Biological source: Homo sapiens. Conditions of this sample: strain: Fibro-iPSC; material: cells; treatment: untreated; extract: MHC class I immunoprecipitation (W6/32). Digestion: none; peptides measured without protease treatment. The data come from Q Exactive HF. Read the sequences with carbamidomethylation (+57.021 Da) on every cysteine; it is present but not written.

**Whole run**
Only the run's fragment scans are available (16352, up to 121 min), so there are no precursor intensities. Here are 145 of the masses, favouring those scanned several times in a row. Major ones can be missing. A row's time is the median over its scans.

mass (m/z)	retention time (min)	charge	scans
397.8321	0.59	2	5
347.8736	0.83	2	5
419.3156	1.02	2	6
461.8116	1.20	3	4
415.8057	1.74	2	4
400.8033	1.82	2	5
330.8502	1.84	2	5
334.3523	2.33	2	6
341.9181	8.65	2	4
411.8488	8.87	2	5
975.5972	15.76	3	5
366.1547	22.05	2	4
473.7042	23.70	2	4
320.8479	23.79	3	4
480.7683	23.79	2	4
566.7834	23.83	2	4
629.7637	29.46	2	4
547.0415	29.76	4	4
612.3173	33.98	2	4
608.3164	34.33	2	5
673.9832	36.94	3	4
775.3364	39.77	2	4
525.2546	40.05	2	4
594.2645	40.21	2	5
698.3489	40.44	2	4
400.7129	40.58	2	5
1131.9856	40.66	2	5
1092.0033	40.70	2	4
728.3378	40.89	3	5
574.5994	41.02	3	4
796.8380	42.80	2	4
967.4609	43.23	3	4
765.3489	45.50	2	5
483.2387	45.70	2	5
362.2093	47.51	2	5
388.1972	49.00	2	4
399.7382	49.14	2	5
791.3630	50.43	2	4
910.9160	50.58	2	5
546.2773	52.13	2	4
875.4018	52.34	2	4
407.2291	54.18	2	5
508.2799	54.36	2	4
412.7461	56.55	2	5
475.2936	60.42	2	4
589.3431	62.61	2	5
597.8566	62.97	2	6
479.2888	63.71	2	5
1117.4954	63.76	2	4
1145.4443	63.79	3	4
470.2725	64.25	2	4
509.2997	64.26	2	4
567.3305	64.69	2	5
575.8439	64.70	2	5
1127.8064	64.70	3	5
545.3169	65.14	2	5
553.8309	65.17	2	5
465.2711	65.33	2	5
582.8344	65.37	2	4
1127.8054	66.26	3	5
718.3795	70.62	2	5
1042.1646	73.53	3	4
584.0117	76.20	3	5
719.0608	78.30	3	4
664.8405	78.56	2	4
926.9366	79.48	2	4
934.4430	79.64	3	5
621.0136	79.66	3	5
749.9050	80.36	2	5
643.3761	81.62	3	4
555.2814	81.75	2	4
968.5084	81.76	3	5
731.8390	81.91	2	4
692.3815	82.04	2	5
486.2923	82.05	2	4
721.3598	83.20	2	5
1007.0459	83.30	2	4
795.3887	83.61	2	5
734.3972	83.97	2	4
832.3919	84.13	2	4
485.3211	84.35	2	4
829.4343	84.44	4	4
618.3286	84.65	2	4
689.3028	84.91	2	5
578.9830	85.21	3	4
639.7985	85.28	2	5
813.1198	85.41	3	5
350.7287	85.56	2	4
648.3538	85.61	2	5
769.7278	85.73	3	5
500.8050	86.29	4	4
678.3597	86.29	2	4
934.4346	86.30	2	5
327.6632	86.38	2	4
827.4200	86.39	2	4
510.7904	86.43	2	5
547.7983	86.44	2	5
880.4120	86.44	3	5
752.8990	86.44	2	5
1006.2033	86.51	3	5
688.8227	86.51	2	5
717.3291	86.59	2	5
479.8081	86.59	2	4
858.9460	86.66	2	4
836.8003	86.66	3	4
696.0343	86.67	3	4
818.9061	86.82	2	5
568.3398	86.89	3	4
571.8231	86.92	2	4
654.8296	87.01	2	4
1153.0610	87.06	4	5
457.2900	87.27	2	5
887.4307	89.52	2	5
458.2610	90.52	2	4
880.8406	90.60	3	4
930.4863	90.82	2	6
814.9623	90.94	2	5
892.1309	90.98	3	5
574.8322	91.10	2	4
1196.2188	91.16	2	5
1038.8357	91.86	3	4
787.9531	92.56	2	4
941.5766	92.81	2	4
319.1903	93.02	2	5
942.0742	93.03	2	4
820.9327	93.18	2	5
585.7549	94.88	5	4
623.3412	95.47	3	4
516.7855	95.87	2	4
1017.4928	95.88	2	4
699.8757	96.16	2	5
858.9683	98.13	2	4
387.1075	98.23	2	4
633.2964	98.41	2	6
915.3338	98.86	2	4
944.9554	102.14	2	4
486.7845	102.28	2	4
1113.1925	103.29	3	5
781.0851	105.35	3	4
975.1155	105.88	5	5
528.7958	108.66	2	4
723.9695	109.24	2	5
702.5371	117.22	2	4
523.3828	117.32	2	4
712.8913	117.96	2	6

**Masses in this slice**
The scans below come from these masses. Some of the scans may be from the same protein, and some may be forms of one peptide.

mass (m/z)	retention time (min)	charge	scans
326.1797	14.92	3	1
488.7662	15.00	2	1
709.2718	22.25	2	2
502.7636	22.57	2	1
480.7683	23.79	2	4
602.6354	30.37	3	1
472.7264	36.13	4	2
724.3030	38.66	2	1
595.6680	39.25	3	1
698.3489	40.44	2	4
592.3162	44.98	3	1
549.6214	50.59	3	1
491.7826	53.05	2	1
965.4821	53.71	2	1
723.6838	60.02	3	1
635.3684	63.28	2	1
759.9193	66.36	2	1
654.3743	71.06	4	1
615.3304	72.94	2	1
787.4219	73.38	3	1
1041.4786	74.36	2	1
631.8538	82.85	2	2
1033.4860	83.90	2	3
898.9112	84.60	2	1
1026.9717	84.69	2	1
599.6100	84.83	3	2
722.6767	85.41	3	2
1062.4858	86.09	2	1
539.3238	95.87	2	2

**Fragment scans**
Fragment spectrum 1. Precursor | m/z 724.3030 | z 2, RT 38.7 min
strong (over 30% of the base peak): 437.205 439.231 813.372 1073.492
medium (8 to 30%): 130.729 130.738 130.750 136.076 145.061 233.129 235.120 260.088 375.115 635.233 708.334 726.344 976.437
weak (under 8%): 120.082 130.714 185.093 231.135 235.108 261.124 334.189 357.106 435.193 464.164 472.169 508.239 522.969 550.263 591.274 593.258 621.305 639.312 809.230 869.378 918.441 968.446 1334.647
Interpretation: SGDDPYSSAEPHVS - 99%
From: Transcription intermediary factor 1-beta (TRIM28, Q13263)
Peak assignments:
439.231,y_4
639.312,y_6
726.344,y_7
813.372,y_8
976.437,y_9
1073.492,y_10
145.061,b_2
260.088,b_3
375.115,b_4
472.169,b_5
635.233,b_6
550.263,y_5-H2O
621.305,y_6-H2O
708.334,y_7-H2O
357.106,b_4-H2O
233.129,int. PY-CO
235.120,int. PH
261.124,int. PY
334.189,int. PHV
136.076,imm(Y)

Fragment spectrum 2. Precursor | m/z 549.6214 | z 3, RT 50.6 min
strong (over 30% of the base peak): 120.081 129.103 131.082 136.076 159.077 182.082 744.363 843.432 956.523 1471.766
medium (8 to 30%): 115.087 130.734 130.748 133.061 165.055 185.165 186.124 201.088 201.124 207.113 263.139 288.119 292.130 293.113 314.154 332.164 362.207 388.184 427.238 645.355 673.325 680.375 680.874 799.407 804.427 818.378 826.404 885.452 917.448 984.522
Interpretation: SAEAFGKIVAERPGTN - 99%
From: Transcription intermediary factor 1-beta (TRIM28, Q13263)
Peak assignments:
133.061,y_1
388.184,y_4
673.325,y_6
744.363,y_7
843.432,y_8
956.523,y_9
680.375,y_13++
159.077,b_2
288.119,b_3
804.427,b_8
826.404,y_8-NH3
1471.766,y_14-NH3
131.082,a_2
186.124,int. GK
201.088,int. AE
120.081,imm(F)

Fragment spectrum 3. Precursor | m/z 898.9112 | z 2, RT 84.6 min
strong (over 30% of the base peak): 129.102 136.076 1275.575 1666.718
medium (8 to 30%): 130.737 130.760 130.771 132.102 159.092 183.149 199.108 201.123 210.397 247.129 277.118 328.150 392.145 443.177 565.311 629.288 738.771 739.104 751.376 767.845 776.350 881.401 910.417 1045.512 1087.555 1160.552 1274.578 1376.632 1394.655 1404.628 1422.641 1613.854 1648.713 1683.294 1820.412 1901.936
Interpretation: EKAVHADFFNDFEDL - 80%; else KEAVHADFFNDFEDL - 10%
The peaks leave doubt about the order of one residue pair.
From: COP9 signalosome complex subunit 9 (COPS9, Q8WXC6), if the peptide is right
Peak assignments, taking the likeliest candidate:
132.102,y_1
247.129,y_2
565.311,b_5
751.376,b_7
1045.512,b_9
1274.578,b_11
629.288,b_11-NH3++
1404.628,b_12-NH3

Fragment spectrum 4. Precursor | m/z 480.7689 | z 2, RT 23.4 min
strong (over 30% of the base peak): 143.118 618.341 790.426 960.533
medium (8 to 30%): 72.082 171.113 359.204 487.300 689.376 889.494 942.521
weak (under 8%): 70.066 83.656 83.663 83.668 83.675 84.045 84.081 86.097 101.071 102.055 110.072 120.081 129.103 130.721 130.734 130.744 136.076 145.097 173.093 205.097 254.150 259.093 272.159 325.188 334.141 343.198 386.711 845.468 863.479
Interpretation: AVTAMKSRP - 99%
From: HIG1 domain family member 2A, mitochondrial (HIGD2A, Q9BW72)
Peak assignments:
359.204,y_3
487.300,y_4
618.341,y_5
790.426,y_7
889.494,y_8
171.113,b_2
272.159,b_3
343.198,b_4
845.468,b_8
386.711,y_7-H2O++
254.150,b_3-H2O
325.188,b_4-H2O
143.118,a_2
960.533,prec
145.097,int. TA-CO
173.093,int. TA
70.066,imm(P)
72.082,imm(V)
84.081,imm(K-NH3)

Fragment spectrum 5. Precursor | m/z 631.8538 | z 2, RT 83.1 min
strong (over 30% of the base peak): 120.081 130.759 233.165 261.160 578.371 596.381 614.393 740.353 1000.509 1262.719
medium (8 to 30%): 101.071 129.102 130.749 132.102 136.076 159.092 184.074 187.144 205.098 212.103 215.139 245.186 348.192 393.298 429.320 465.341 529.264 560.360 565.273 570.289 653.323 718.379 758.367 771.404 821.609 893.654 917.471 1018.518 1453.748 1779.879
Interpretation: FISPTTAAQTLL - 99%
From: Importin-7 (IPO7, O95373)
Peak assignments:
132.102,y_1
245.186,y_2
261.160,b_2
348.192,b_3
718.379,b_7
917.471,b_9
1018.518,b_10
771.404,b_8-H2O
1000.509,b_10-H2O
233.165,a_2
570.289,int. PTTAAQ
101.071,imm(Q)
120.081,imm(F)

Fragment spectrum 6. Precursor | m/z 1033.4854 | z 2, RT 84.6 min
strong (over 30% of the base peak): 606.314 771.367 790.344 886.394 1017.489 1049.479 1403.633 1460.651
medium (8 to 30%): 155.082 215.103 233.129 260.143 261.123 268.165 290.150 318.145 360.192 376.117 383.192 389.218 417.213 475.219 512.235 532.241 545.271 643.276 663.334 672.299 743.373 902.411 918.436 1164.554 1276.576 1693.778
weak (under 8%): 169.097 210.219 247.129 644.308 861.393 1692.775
Interpretation: MKPAVDEMFPEGAGPYVDL - 90%
From: COP9 signalosome complex subunit 9 (COPS9, Q8WXC6)
Peak assignments:
247.129,y_2
606.314,y_5
663.334,y_6
1017.489,y_10
1164.554,y_11
260.143,b_2
771.367,b_7
902.411,b_8
1049.479,b_9
1403.633,b_13
1460.651,b_14
743.373,a_7
155.082,int. GP
169.097,int. PA
215.103,int. VD
233.129,int. PY-CO
261.123,int. PY
268.165,int. PAV
318.145,int. GPY
360.192,int. PYV
376.117,int. DEM
383.192,int. PAVD
417.213,int. GPYV
475.219,int. PYVD
512.235,int. PAVDE
643.276,int. PAVDEM

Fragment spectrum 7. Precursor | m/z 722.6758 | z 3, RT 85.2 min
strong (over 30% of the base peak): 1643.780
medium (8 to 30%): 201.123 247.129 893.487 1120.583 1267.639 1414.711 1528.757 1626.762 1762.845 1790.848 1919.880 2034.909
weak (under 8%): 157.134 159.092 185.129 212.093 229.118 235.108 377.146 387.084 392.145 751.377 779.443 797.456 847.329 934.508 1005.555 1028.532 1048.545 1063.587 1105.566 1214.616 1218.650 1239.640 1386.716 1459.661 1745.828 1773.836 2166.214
Interpretation: LAANEKAVHADFFNDFEDL - 99%
From: COP9 signalosome complex subunit 9 (COPS9, Q8WXC6)
Peak assignments:
247.129,y_2
185.129,b_2
797.456,b_8
934.508,b_9
1005.555,b_10
1120.583,b_11
1267.639,b_12
1414.711,b_13
1528.757,b_14
1643.780,b_15
1790.848,b_16
1919.880,b_17
2034.909,b_18
229.118,y_2-H2O
779.443,b_8-H2O
1626.762,b_15-NH3
1773.836,b_16-NH3
157.134,a_2
1239.640,a_12
1386.716,a_13
1762.845,a_16
377.146,int. FND
392.145,int. DFE

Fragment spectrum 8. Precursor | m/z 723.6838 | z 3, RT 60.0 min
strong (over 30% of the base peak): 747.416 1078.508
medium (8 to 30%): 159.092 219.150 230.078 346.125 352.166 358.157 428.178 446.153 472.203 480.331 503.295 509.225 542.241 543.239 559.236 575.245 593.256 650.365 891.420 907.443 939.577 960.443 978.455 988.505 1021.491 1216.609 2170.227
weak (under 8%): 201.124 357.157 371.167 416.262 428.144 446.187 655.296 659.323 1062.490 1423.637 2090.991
Interpretation: FVKAGSDGESIGNCPFSQRL - 90%
From: Chloride intracellular channel protein 4 (CLIC4, Q9Y696)
Peak assignments:
416.262,y_3
650.365,y_5
747.416,y_6
907.443,y_7
1021.491,y_8
1078.508,y_9
503.295,b_5
891.420,b_9
978.455,b_10
960.443,b_10-H2O
219.150,a_2
201.124,int. SI

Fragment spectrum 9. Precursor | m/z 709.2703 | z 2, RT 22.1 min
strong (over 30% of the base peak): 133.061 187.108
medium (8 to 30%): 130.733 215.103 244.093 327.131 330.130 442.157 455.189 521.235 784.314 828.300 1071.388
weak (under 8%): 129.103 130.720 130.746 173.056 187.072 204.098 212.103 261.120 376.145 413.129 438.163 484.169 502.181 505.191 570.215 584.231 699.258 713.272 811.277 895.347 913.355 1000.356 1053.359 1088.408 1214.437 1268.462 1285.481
Interpretation: DVDPNDQEEDGAN - 99%
From: 26S proteasome regulatory subunit 6A (PSMC3, P17980)
Peak assignments:
133.061,y_1
204.098,y_2
261.120,y_3
376.145,y_4
505.191,y_5
1088.408,y_10
215.103,b_2
330.130,b_3
784.314,b_7
913.355,b_8
1214.437,b_11
1285.481,b_12
187.072,y_2-NH3
244.093,y_3-NH3
1071.388,y_10-NH3
895.347,b_8-H2O
1268.462,b_12-NH3
187.108,a_2
173.056,int. DG
212.103,int. PN
327.131,int. DPN
442.157,int. DPND
455.189,int. PNDQ
502.181,int. DQEE
584.231,int. PNDQE
713.272,int. PNDQEE

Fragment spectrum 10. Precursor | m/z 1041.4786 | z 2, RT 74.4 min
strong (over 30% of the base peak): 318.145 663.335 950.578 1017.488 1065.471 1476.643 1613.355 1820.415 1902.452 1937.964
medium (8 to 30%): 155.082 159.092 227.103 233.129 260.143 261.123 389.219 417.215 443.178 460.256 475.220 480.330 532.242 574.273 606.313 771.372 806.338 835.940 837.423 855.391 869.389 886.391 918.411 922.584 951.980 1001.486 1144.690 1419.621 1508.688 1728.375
Relative to scan 6, the neutral mass is about 15.99 Da heavier. Recurring here: scan 6's b_2, b_7, y_5, y_6 and y_10. Shifted by that mass: that scan's b_8 to 918.411, b_9 to 1065.471, b_13 to 1419.621, b_14 to 1476.643.
Interpretation: MKPAVDEM(ox)FPEGAGPYVDL - 90%
From: COP9 signalosome complex subunit 9 (COPS9, Q8WXC6)
Peak assignments:
606.313,y_5
663.335,y_6
1017.488,y_10
260.143,b_2
771.372,b_7
918.411,b_8
1065.471,b_9
1419.621,b_13
1476.643,b_14
318.145,int. GPY
417.215,int. GPYV
475.220,int. PYVD

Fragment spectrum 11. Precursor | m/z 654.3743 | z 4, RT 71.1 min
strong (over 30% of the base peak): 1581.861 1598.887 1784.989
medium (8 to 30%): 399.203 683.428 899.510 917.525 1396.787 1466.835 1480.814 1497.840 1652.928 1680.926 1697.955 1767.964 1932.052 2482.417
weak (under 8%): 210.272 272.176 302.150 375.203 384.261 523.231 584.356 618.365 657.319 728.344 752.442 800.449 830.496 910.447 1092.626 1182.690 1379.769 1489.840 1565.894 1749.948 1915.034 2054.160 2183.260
Interpretation: WLKGVVFSVTTVDLKRKPADLQN - 90%
From: Chloride intracellular channel protein 4 (CLIC4, Q9Y696)
Peak assignments:
657.319,y_6
1182.690,y_10
1396.787,y_12
1497.840,y_13
1598.887,y_14
1697.955,y_15
1784.989,y_16
1932.052,y_17
584.356,b_5
683.428,b_6
830.496,b_7
917.525,b_8
2482.417,b_22
1379.769,y_12-NH3
1480.814,y_13-NH3
1581.861,y_14-NH3
1680.926,y_15-NH3
1767.964,y_16-NH3
1915.034,y_17-NH3
899.510,b_8-H2O
272.176,a_2
384.261,int. KGVV

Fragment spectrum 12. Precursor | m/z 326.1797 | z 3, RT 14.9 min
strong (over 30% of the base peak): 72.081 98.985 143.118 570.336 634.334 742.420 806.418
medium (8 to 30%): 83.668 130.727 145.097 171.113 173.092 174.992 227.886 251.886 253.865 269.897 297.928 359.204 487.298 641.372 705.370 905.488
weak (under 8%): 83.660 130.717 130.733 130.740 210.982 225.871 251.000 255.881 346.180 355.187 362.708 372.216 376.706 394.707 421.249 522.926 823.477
Relative to scan 4, the neutral mass is about 15.99 Da heavier. Recurring here: scan 4's b_2, y_3 and y_4. Shifted by that mass: scan 4's y_5 to 634.334, y_7 to 806.418, y_8 to 905.488.
Interpretation: AVTAM(ox)KSRP - 99%
From: HIG1 domain family member 2A, mitochondrial (HIGD2A, Q9BW72)
Peak assignments:
359.204,y_3
487.298,y_4
634.334,y_5
806.418,y_7
905.488,y_8
171.113,b_2
570.336,y_5-CH4SO
641.372,y_6-CH4SO
742.420,y_7-CH4SO
394.707,y_7-H2O++
143.118,a_2
145.097,int. TA-CO
173.092,int. TA
72.081,imm(V)

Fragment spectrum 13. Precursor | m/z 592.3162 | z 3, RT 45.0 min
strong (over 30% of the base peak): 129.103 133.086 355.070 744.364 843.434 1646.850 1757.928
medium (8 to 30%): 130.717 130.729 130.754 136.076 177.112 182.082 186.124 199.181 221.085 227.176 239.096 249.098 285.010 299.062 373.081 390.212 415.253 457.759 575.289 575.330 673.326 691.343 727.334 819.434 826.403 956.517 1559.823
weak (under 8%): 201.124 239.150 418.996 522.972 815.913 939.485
Relative to scan 2, this peptide measures about 128.08 Da heavier. Recurring here: that scan's y_6, y_7, y_8 and y_9.
Interpretation: KSAEAFGKIVAERPGTN - 90%
From: Transcription intermediary factor 1-beta (TRIM28, Q13263)
Peak assignments:
673.326,y_6
744.364,y_7
843.434,y_8
956.517,y_9
1559.823,y_15
1646.850,y_16
691.343,b_7
819.434,b_8
727.334,y_7-NH3
826.403,y_8-NH3
939.485,y_9-NH3
457.759,b_9-H2O++

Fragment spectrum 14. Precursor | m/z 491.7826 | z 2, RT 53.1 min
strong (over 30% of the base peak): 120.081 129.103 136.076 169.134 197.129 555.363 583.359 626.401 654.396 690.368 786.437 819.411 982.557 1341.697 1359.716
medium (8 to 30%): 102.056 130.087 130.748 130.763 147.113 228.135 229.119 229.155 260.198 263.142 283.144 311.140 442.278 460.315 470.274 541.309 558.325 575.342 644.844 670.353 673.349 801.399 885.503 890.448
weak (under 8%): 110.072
Interpretation: PVLDNPLSK - 98%
From: Protein transport protein Sec24C (SEC24C, P53992)
Peak assignments:
147.113,y_1
558.325,y_5
673.349,y_6
786.437,y_7
885.503,y_8
197.129,b_2
129.103,y_1-H2O
130.087,y_1-NH3
169.134,a_2
982.557,prec
Probable second peptide in the scan: IARELAEDDSILK [z=3] - y_2 260.198, y_4 460.315, b_4 470.274, y_5 575.342, b_5 583.359, b_6 654.396, y_6 690.368, y_7 819.411, y_8 890.448, y_12 1359.716

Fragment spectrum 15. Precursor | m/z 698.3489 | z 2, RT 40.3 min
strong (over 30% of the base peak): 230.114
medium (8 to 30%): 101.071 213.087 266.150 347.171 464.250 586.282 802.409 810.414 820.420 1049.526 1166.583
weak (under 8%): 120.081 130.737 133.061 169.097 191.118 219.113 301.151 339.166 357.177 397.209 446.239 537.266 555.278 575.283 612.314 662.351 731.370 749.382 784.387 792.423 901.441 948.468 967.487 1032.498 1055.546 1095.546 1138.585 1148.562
Interpretation: FAQPPAPTPTSAPN - 99%
From: AT-rich interactive domain-containing protein 3A (ARID3A, Q99856)
Peak assignments:
133.061,y_1
230.114,y_2
301.151,y_3
586.282,y_6
784.387,y_8
1049.526,y_11
219.113,b_2
347.171,b_3
612.314,b_6
810.414,b_8
1095.546,b_11
1166.583,b_12
213.087,y_2-NH3
1032.498,y_11-NH3
191.118,a_2
1138.585,a_12
169.097,int. PA
266.150,int. PPA
357.177,int. PTSA
397.209,int. PTPT
464.250,int. PPAPT
555.278,int. PTPTSA
101.071,imm(Q)
120.081,imm(F)

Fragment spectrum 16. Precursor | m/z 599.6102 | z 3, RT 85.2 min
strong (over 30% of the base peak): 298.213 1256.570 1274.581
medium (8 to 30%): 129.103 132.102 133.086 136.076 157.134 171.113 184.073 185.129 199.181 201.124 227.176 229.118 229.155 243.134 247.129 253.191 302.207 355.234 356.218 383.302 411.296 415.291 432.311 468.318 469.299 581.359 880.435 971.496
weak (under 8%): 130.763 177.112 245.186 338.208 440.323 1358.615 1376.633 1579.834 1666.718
Interpretation: EKAVHADFFNDFEDL - 60%
From: COP9 signalosome complex subunit 9 (COPS9, Q8WXC6), if the peptide is right
Peak assignments:
132.102,y_1
247.129,y_2
1274.581,b_11
229.118,y_2-H2O
880.435,b_8-H2O
1256.570,b_11-H2O

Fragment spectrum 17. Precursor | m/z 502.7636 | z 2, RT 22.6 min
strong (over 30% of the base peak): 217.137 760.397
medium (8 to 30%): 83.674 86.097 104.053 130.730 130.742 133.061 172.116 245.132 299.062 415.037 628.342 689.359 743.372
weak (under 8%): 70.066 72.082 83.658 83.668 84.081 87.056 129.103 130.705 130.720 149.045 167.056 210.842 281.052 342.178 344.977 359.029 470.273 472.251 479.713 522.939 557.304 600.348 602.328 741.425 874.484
Interpretation: MIASKGQGVN - 90%
From: Protein SPT2 homolog (SPTY2D1, Q68D10)
Peak assignments:
133.061,y_1
602.328,y_6
689.359,y_7
760.397,y_8
245.132,b_2
743.372,y_8-NH3
217.137,a_2
342.178,int. GQGV
72.082,imm(V)
84.081,imm(K-NH3)
86.097,imm(L/I)
87.056,imm(N)
104.053,imm(M)

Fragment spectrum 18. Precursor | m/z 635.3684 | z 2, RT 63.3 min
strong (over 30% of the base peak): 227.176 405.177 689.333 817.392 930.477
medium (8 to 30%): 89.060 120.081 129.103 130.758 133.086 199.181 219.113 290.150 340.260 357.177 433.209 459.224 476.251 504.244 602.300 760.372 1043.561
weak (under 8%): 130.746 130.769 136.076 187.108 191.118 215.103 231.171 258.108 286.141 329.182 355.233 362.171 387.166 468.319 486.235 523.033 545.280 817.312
Interpretation: LLLLGASGGGGGARA - 99%
From: Insulin-like growth factor-binding protein 2 (IGFBP2, P18065)
Peak assignments:
545.280,y_7
602.300,y_8
689.333,y_9
760.372,y_10
817.392,y_11
930.477,y_12
1043.561,y_13
227.176,b_2
340.260,b_3
199.181,a_2
329.182,int. LGAS
355.233,int. LLGA

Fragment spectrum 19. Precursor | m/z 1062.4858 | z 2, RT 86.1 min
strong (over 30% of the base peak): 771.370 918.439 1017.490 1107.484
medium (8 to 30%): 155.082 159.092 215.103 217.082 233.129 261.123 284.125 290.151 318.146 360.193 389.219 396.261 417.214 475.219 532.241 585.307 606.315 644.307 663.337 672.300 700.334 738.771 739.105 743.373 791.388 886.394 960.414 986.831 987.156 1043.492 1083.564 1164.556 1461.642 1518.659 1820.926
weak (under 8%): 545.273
Against scan 10, this peptide measures about 42.01 Da heavier. Recurring here: that scan's y_5, y_6 and y_10. Moved by the same mass: that scan's b_8 to 960.414, b_9 to 1107.484, b_13 to 1461.642, b_14 to 1518.659.
Interpretation: (ac)-M(ox)KPAVDEMFPEGAGPYVDL - 90%
From: COP9 signalosome complex subunit 9 (COPS9, Q8WXC6)
Peak assignments:
606.315,y_5
663.337,y_6
791.388,y_8
1017.490,y_10
1164.556,y_11
318.146,b_2
585.307,b_5
700.334,b_6
960.414,b_8
1107.484,b_9
1461.642,b_13
1518.659,b_14
1043.492,b_9-CH4SO
290.151,a_2
155.082,int. GP
215.103,int. VD
233.129,int. PY-CO
261.123,int. PY
284.125,int. PEG
360.193,int. PYV
396.261,int. KPAV
417.214,int. GPYV
475.219,int. PYVD

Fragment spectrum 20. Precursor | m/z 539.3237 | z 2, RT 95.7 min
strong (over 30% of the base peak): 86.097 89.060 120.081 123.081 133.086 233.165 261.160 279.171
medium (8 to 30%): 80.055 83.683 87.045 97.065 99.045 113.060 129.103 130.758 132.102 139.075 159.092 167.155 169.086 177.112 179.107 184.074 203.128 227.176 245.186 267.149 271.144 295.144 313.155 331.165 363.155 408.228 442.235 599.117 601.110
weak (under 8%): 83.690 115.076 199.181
Interpretation: no confident match

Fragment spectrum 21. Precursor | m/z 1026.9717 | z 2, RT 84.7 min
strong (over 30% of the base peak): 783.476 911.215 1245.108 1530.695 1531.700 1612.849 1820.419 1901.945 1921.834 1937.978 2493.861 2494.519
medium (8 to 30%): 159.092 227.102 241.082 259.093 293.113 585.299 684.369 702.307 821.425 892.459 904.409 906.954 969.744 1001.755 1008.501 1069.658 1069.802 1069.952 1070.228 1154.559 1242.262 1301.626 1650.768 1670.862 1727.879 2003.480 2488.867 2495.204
Compared with scan 7, this peptide measures about 113.08 Da lighter. Shifted by that mass: that scan's b_8 to 684.369 (b_7 here), b_9 to 821.425 (b_8 here), b_10 to 892.459 (b_9 here), b_12 to 1154.559 (b_11 here), b_13 to 1301.626 (b_12 here).
Interpretation: AANEKAVHADFFNDFEDL - 90%
From: COP9 signalosome complex subunit 9 (COPS9, Q8WXC6)
Peak assignments:
585.299,b_6
684.369,b_7
821.425,b_8
892.459,b_9
1154.559,b_11
1301.626,b_12
1530.695,b_14
1921.834,b_17
1531.700,b_14 13C

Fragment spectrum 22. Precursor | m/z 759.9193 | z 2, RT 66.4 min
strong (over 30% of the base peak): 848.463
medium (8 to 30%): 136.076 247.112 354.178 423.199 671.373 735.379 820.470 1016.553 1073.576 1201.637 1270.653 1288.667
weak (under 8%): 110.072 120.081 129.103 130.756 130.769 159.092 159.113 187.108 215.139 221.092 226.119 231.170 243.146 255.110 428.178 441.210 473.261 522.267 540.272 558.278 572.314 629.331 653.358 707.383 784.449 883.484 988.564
Interpretation: SRNITYLPAGQSVL - 99%
From: Prohibitin 1 (PHB1, P35232)
Peak assignments:
231.170,y_2
671.373,y_7
572.314,b_5
735.379,b_6
848.463,b_7
473.261,b_8++
1016.553,b_9
1073.576,b_10
1201.637,b_11
1288.667,b_12
653.358,y_7-H2O
1270.653,b_12-H2O
707.383,a_6
820.470,a_7
988.564,a_9
159.113,int. SV-CO
187.108,int. SV
215.139,int. IT
226.119,int. PAG
354.178,int. PAGQ
441.210,int. PAGQS
136.076,imm(Y)

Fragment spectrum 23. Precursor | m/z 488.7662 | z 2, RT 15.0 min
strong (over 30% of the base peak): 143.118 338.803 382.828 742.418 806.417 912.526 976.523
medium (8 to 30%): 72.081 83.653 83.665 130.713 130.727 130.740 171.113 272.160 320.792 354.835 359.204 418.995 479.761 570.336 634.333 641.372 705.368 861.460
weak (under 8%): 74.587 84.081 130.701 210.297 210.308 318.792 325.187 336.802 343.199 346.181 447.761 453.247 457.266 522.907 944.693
The same neutral mass as scan 12, at another charge and at about the same time. Recurring here: scan 12's b_2, y_3, y_5 and y_7.
Interpretation: AVTAM(ox)KSRP - 99%
From: HIG1 domain family member 2A, mitochondrial (HIGD2A, Q9BW72)
Peak assignments:
359.204,y_3
634.333,y_5
806.417,y_7
453.247,y_8++
171.113,b_2
272.160,b_3
343.199,b_4
861.460,b_8
570.336,y_5-CH4SO
641.372,y_6-CH4SO
742.418,y_7-CH4SO
325.187,b_4-H2O
143.118,a_2
479.761,prec-H2O++
976.523,prec
72.081,imm(V)
84.081,imm(K-NH3)

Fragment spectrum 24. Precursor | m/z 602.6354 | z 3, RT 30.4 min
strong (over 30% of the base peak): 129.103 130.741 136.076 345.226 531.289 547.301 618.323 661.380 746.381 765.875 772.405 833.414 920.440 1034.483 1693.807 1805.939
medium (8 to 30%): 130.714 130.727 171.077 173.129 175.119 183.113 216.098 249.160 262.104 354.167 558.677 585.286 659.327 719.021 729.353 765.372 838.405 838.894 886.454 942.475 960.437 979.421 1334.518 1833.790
Interpretation: IYRNPQNSSQSADGLR - 99%
From: Splicing factor U2AF 35 kDa subunit (U2AF1, Q01081)
Peak assignments:
175.119,y_1
345.226,y_3
531.289,y_5
618.323,y_6
746.381,y_7
833.414,y_8
920.440,y_9
1034.483,y_10
765.372,y_14++
547.301,b_4
772.405,b_6
886.454,b_7
729.353,y_7-NH3
838.405,y_15-NH3++
249.160,a_2
216.098,int. SQ
136.076,imm(Y)

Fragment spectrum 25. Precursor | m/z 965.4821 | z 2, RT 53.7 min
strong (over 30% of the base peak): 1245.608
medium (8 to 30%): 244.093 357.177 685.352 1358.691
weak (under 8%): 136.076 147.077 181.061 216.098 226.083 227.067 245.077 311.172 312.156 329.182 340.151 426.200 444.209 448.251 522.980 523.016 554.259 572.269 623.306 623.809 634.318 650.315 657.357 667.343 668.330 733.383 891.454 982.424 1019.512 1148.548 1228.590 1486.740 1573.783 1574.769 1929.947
Interpretation: DQLSQLPEGASAVGESSVR - 99%
From: Charged multivesicular body protein 1a (CHMP1A, Q9HD42)
Peak assignments:
448.251,y_4
634.318,y_6
733.383,y_7
891.454,y_9
1019.512,y_11
1148.548,y_12
1245.608,y_13
623.306,y_13++
1358.691,y_14
1486.740,y_15
1573.783,y_16
244.093,b_2
357.177,b_3
444.209,b_4
572.269,b_5
685.352,b_6
1228.590,y_13-NH3
226.083,b_2-H2O
227.067,b_2-NH3
340.151,b_3-NH3
426.200,b_4-H2O
554.259,b_5-H2O
667.343,b_6-H2O
668.330,b_6-NH3
216.098,a_2
329.182,a_3
657.357,a_6
1929.947,prec

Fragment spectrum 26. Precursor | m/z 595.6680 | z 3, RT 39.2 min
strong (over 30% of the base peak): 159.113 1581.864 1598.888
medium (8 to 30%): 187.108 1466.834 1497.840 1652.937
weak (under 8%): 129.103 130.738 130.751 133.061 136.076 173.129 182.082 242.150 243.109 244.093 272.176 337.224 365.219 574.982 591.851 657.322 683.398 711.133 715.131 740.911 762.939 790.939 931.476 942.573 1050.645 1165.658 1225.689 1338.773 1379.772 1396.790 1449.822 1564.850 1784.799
Relative to scan 11, the neutral mass is about 829.49 Da lighter. The peaks in common include that scan's y_6, y_12, y_13 and y_14. Shifted by that mass: that scan's b_22 to 1652.937 (b_15 here).
Interpretation: SVTTVDLKRKPADLQN - 90%
From: Chloride intracellular channel protein 4 (CLIC4, Q9Y696)
Peak assignments:
133.061,y_1
657.322,y_6
591.851,y_10++
1396.790,y_12
1497.840,y_13
1598.888,y_14
187.108,b_2
762.939,b_14++
1652.937,b_15
243.109,y_2-H2O
244.093,y_2-NH3
1379.772,y_12-NH3
740.911,y_13-NH3++
1581.864,y_14-NH3
790.939,y_14-H2O++
159.113,a_2
242.150,int. LQ

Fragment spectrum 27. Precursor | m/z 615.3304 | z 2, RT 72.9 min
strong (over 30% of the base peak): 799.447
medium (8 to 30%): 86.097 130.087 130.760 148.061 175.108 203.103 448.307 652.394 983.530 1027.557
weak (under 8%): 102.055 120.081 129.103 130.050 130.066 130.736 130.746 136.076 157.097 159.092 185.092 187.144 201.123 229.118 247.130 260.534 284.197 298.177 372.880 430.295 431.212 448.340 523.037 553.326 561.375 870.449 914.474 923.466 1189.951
Interpretation: TTIDPRWLVE - 99%
From: ATP-dependent RNA helicase DHX8 (DHX8, Q14562)
Peak assignments:
148.061,y_1
247.130,y_2
799.447,y_6
914.474,y_7
1027.557,y_8
203.103,b_2
431.212,b_4
870.449,b_7
983.530,b_8
130.050,y_1-H2O
229.118,y_2-H2O
185.092,b_2-H2O
298.177,b_3-H2O
175.108,a_2
553.326,int. PRWL
652.394,int. PRWLV
86.097,imm(L/I)
102.055,imm(E)
159.092,imm(W)

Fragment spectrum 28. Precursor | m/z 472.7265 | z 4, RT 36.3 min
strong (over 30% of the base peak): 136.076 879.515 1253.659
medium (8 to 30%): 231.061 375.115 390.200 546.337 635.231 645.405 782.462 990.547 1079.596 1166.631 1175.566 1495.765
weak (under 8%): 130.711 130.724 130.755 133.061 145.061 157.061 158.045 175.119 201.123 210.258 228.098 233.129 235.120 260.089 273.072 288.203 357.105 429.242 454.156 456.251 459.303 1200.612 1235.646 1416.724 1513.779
Relative to scan 1, the neutral mass is about 440.29 Da heavier. Recurring here: scan 1's b_2, b_3, b_4 and b_6. Shifted by that mass: that scan's y_4 to 879.515 (y_8 here), y_6 to 1079.596 (y_10 here), y_7 to 1166.631 (y_11 here), y_8 to 1253.659 (y_12 here), y_9 to 1416.724 (y_13 here).
Interpretation: SGDDPYSSAEPHVSGVKR - 99%
From: Transcription intermediary factor 1-beta (TRIM28, Q13263)
Peak assignments:
175.119,y_1
459.303,y_4
546.337,y_5
645.405,y_6
782.462,y_7
879.515,y_8
1079.596,y_10
1166.631,y_11
1253.659,y_12
1416.724,y_13
1513.779,y_14
145.061,b_2
260.089,b_3
375.115,b_4
635.231,b_6
990.547,y_9-H2O
1235.646,y_12-H2O
1495.765,y_14-H2O
357.105,b_4-H2O
454.156,b_5-H2O
231.061,int. DD
235.120,int. PH
136.076,imm(Y)

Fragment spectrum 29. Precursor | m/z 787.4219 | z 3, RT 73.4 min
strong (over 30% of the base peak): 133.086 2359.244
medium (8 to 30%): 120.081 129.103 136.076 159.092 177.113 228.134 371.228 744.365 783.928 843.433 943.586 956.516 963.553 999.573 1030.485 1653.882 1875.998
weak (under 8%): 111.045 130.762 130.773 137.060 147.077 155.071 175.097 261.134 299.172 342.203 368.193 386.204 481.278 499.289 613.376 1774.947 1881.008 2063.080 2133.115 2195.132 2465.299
Relative to scan 13, the neutral mass is about 585.32 Da heavier. Recurring here: that scan's y_7, y_8 and y_9.
Interpretation: LNAWTKSAEAFGKIVAERPGTN - 90%
From: Transcription intermediary factor 1-beta (TRIM28, Q13263)
Peak assignments:
744.365,y_7
843.433,y_8
956.516,y_9
1774.947,y_17
1875.998,y_18
2133.115,y_20
228.134,b_2
299.172,b_3
120.081,imm(F)
159.092,imm(W)

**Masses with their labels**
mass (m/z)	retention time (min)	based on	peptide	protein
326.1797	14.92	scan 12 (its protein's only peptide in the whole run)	AVTAM(ox)KSRP	HIGD2A (rests on one peptide)
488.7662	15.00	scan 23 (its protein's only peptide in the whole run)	AVTAM(ox)KSRP	HIGD2A (rests on one peptide)
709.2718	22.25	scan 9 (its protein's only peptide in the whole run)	DVDPNDQEEDGAN	PSMC3 (rests on one peptide)
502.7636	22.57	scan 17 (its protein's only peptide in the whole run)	MIASKGQGVN	SPTY2D1 (rests on one peptide)
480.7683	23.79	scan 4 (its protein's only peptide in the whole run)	AVTAMKSRP	HIGD2A (rests on one peptide)
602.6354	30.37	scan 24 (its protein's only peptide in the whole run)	IYRNPQNSSQSADGLR	U2AF1 (rests on one peptide)
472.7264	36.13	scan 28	SGDDPYSSAEPHVSGVKR	TRIM28
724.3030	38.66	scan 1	SGDDPYSSAEPHVS	TRIM28
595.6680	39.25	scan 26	SVTTVDLKRKPADLQN	CLIC4
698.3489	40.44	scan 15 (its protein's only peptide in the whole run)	FAQPPAPTPTSAPN	ARID3A (rests on one peptide)
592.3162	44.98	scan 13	KSAEAFGKIVAERPGTN	TRIM28
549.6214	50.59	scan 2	SAEAFGKIVAERPGTN	TRIM28
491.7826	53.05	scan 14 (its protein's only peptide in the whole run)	PVLDNPLSK	SEC24C (rests on one peptide)
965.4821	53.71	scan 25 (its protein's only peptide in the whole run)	DQLSQLPEGASAVGESSVR	CHMP1A (rests on one peptide)
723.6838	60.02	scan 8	FVKAGSDGESIGNCPFSQRL	CLIC4
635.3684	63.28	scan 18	LLLLGASGGGGGARA	IGFBP2
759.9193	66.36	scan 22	SRNITYLPAGQSVL	PHB1
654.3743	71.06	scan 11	WLKGVVFSVTTVDLKRKPADLQN	CLIC4
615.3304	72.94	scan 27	TTIDPRWLVE	DHX8
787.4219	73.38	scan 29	LNAWTKSAEAFGKIVAERPGTN	TRIM28
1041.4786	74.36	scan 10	MKPAVDEM(ox)FPEGAGPYVDL	COPS9
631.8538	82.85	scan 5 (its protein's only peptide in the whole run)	FISPTTAAQTLL	IPO7 (rests on one peptide)
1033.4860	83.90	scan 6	MKPAVDEMFPEGAGPYVDL	COPS9
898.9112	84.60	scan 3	EKAVHADFFNDFEDL (uncertain)	COPS9, if the peptide is right
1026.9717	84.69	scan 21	AANEKAVHADFFNDFEDL	COPS9
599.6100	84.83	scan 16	EKAVHADFFNDFEDL (uncertain)	COPS9, if the peptide is right
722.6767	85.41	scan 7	LAANEKAVHADFFNDFEDL	COPS9
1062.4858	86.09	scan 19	(ac)-M(ox)KPAVDEMFPEGAGPYVDL	COPS9
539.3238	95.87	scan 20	unassigned	-

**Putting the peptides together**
- Scans 1, 2, 13, 28 and 29: 5 peptides of Transcription intermediary factor 1-beta (TRIM28, Q13263). These scans cover residues 395-416 and 453-470 of its 835 residues.
- Scans 6, 7, 10, 19 and 21: 3 peptides of COP9 signalosome complex subunit 9 (COPS9, Q8WXC6). These scans cover residues 1-19 and 32-50 of its 57 residues. Scans 3 and 16 may belong here too.
- Scans 8, 11 and 26: 3 peptides of Chloride intracellular channel protein 4 (CLIC4, Q9Y696). These scans cover residues 22-41 and 46-68 of its 253 residues.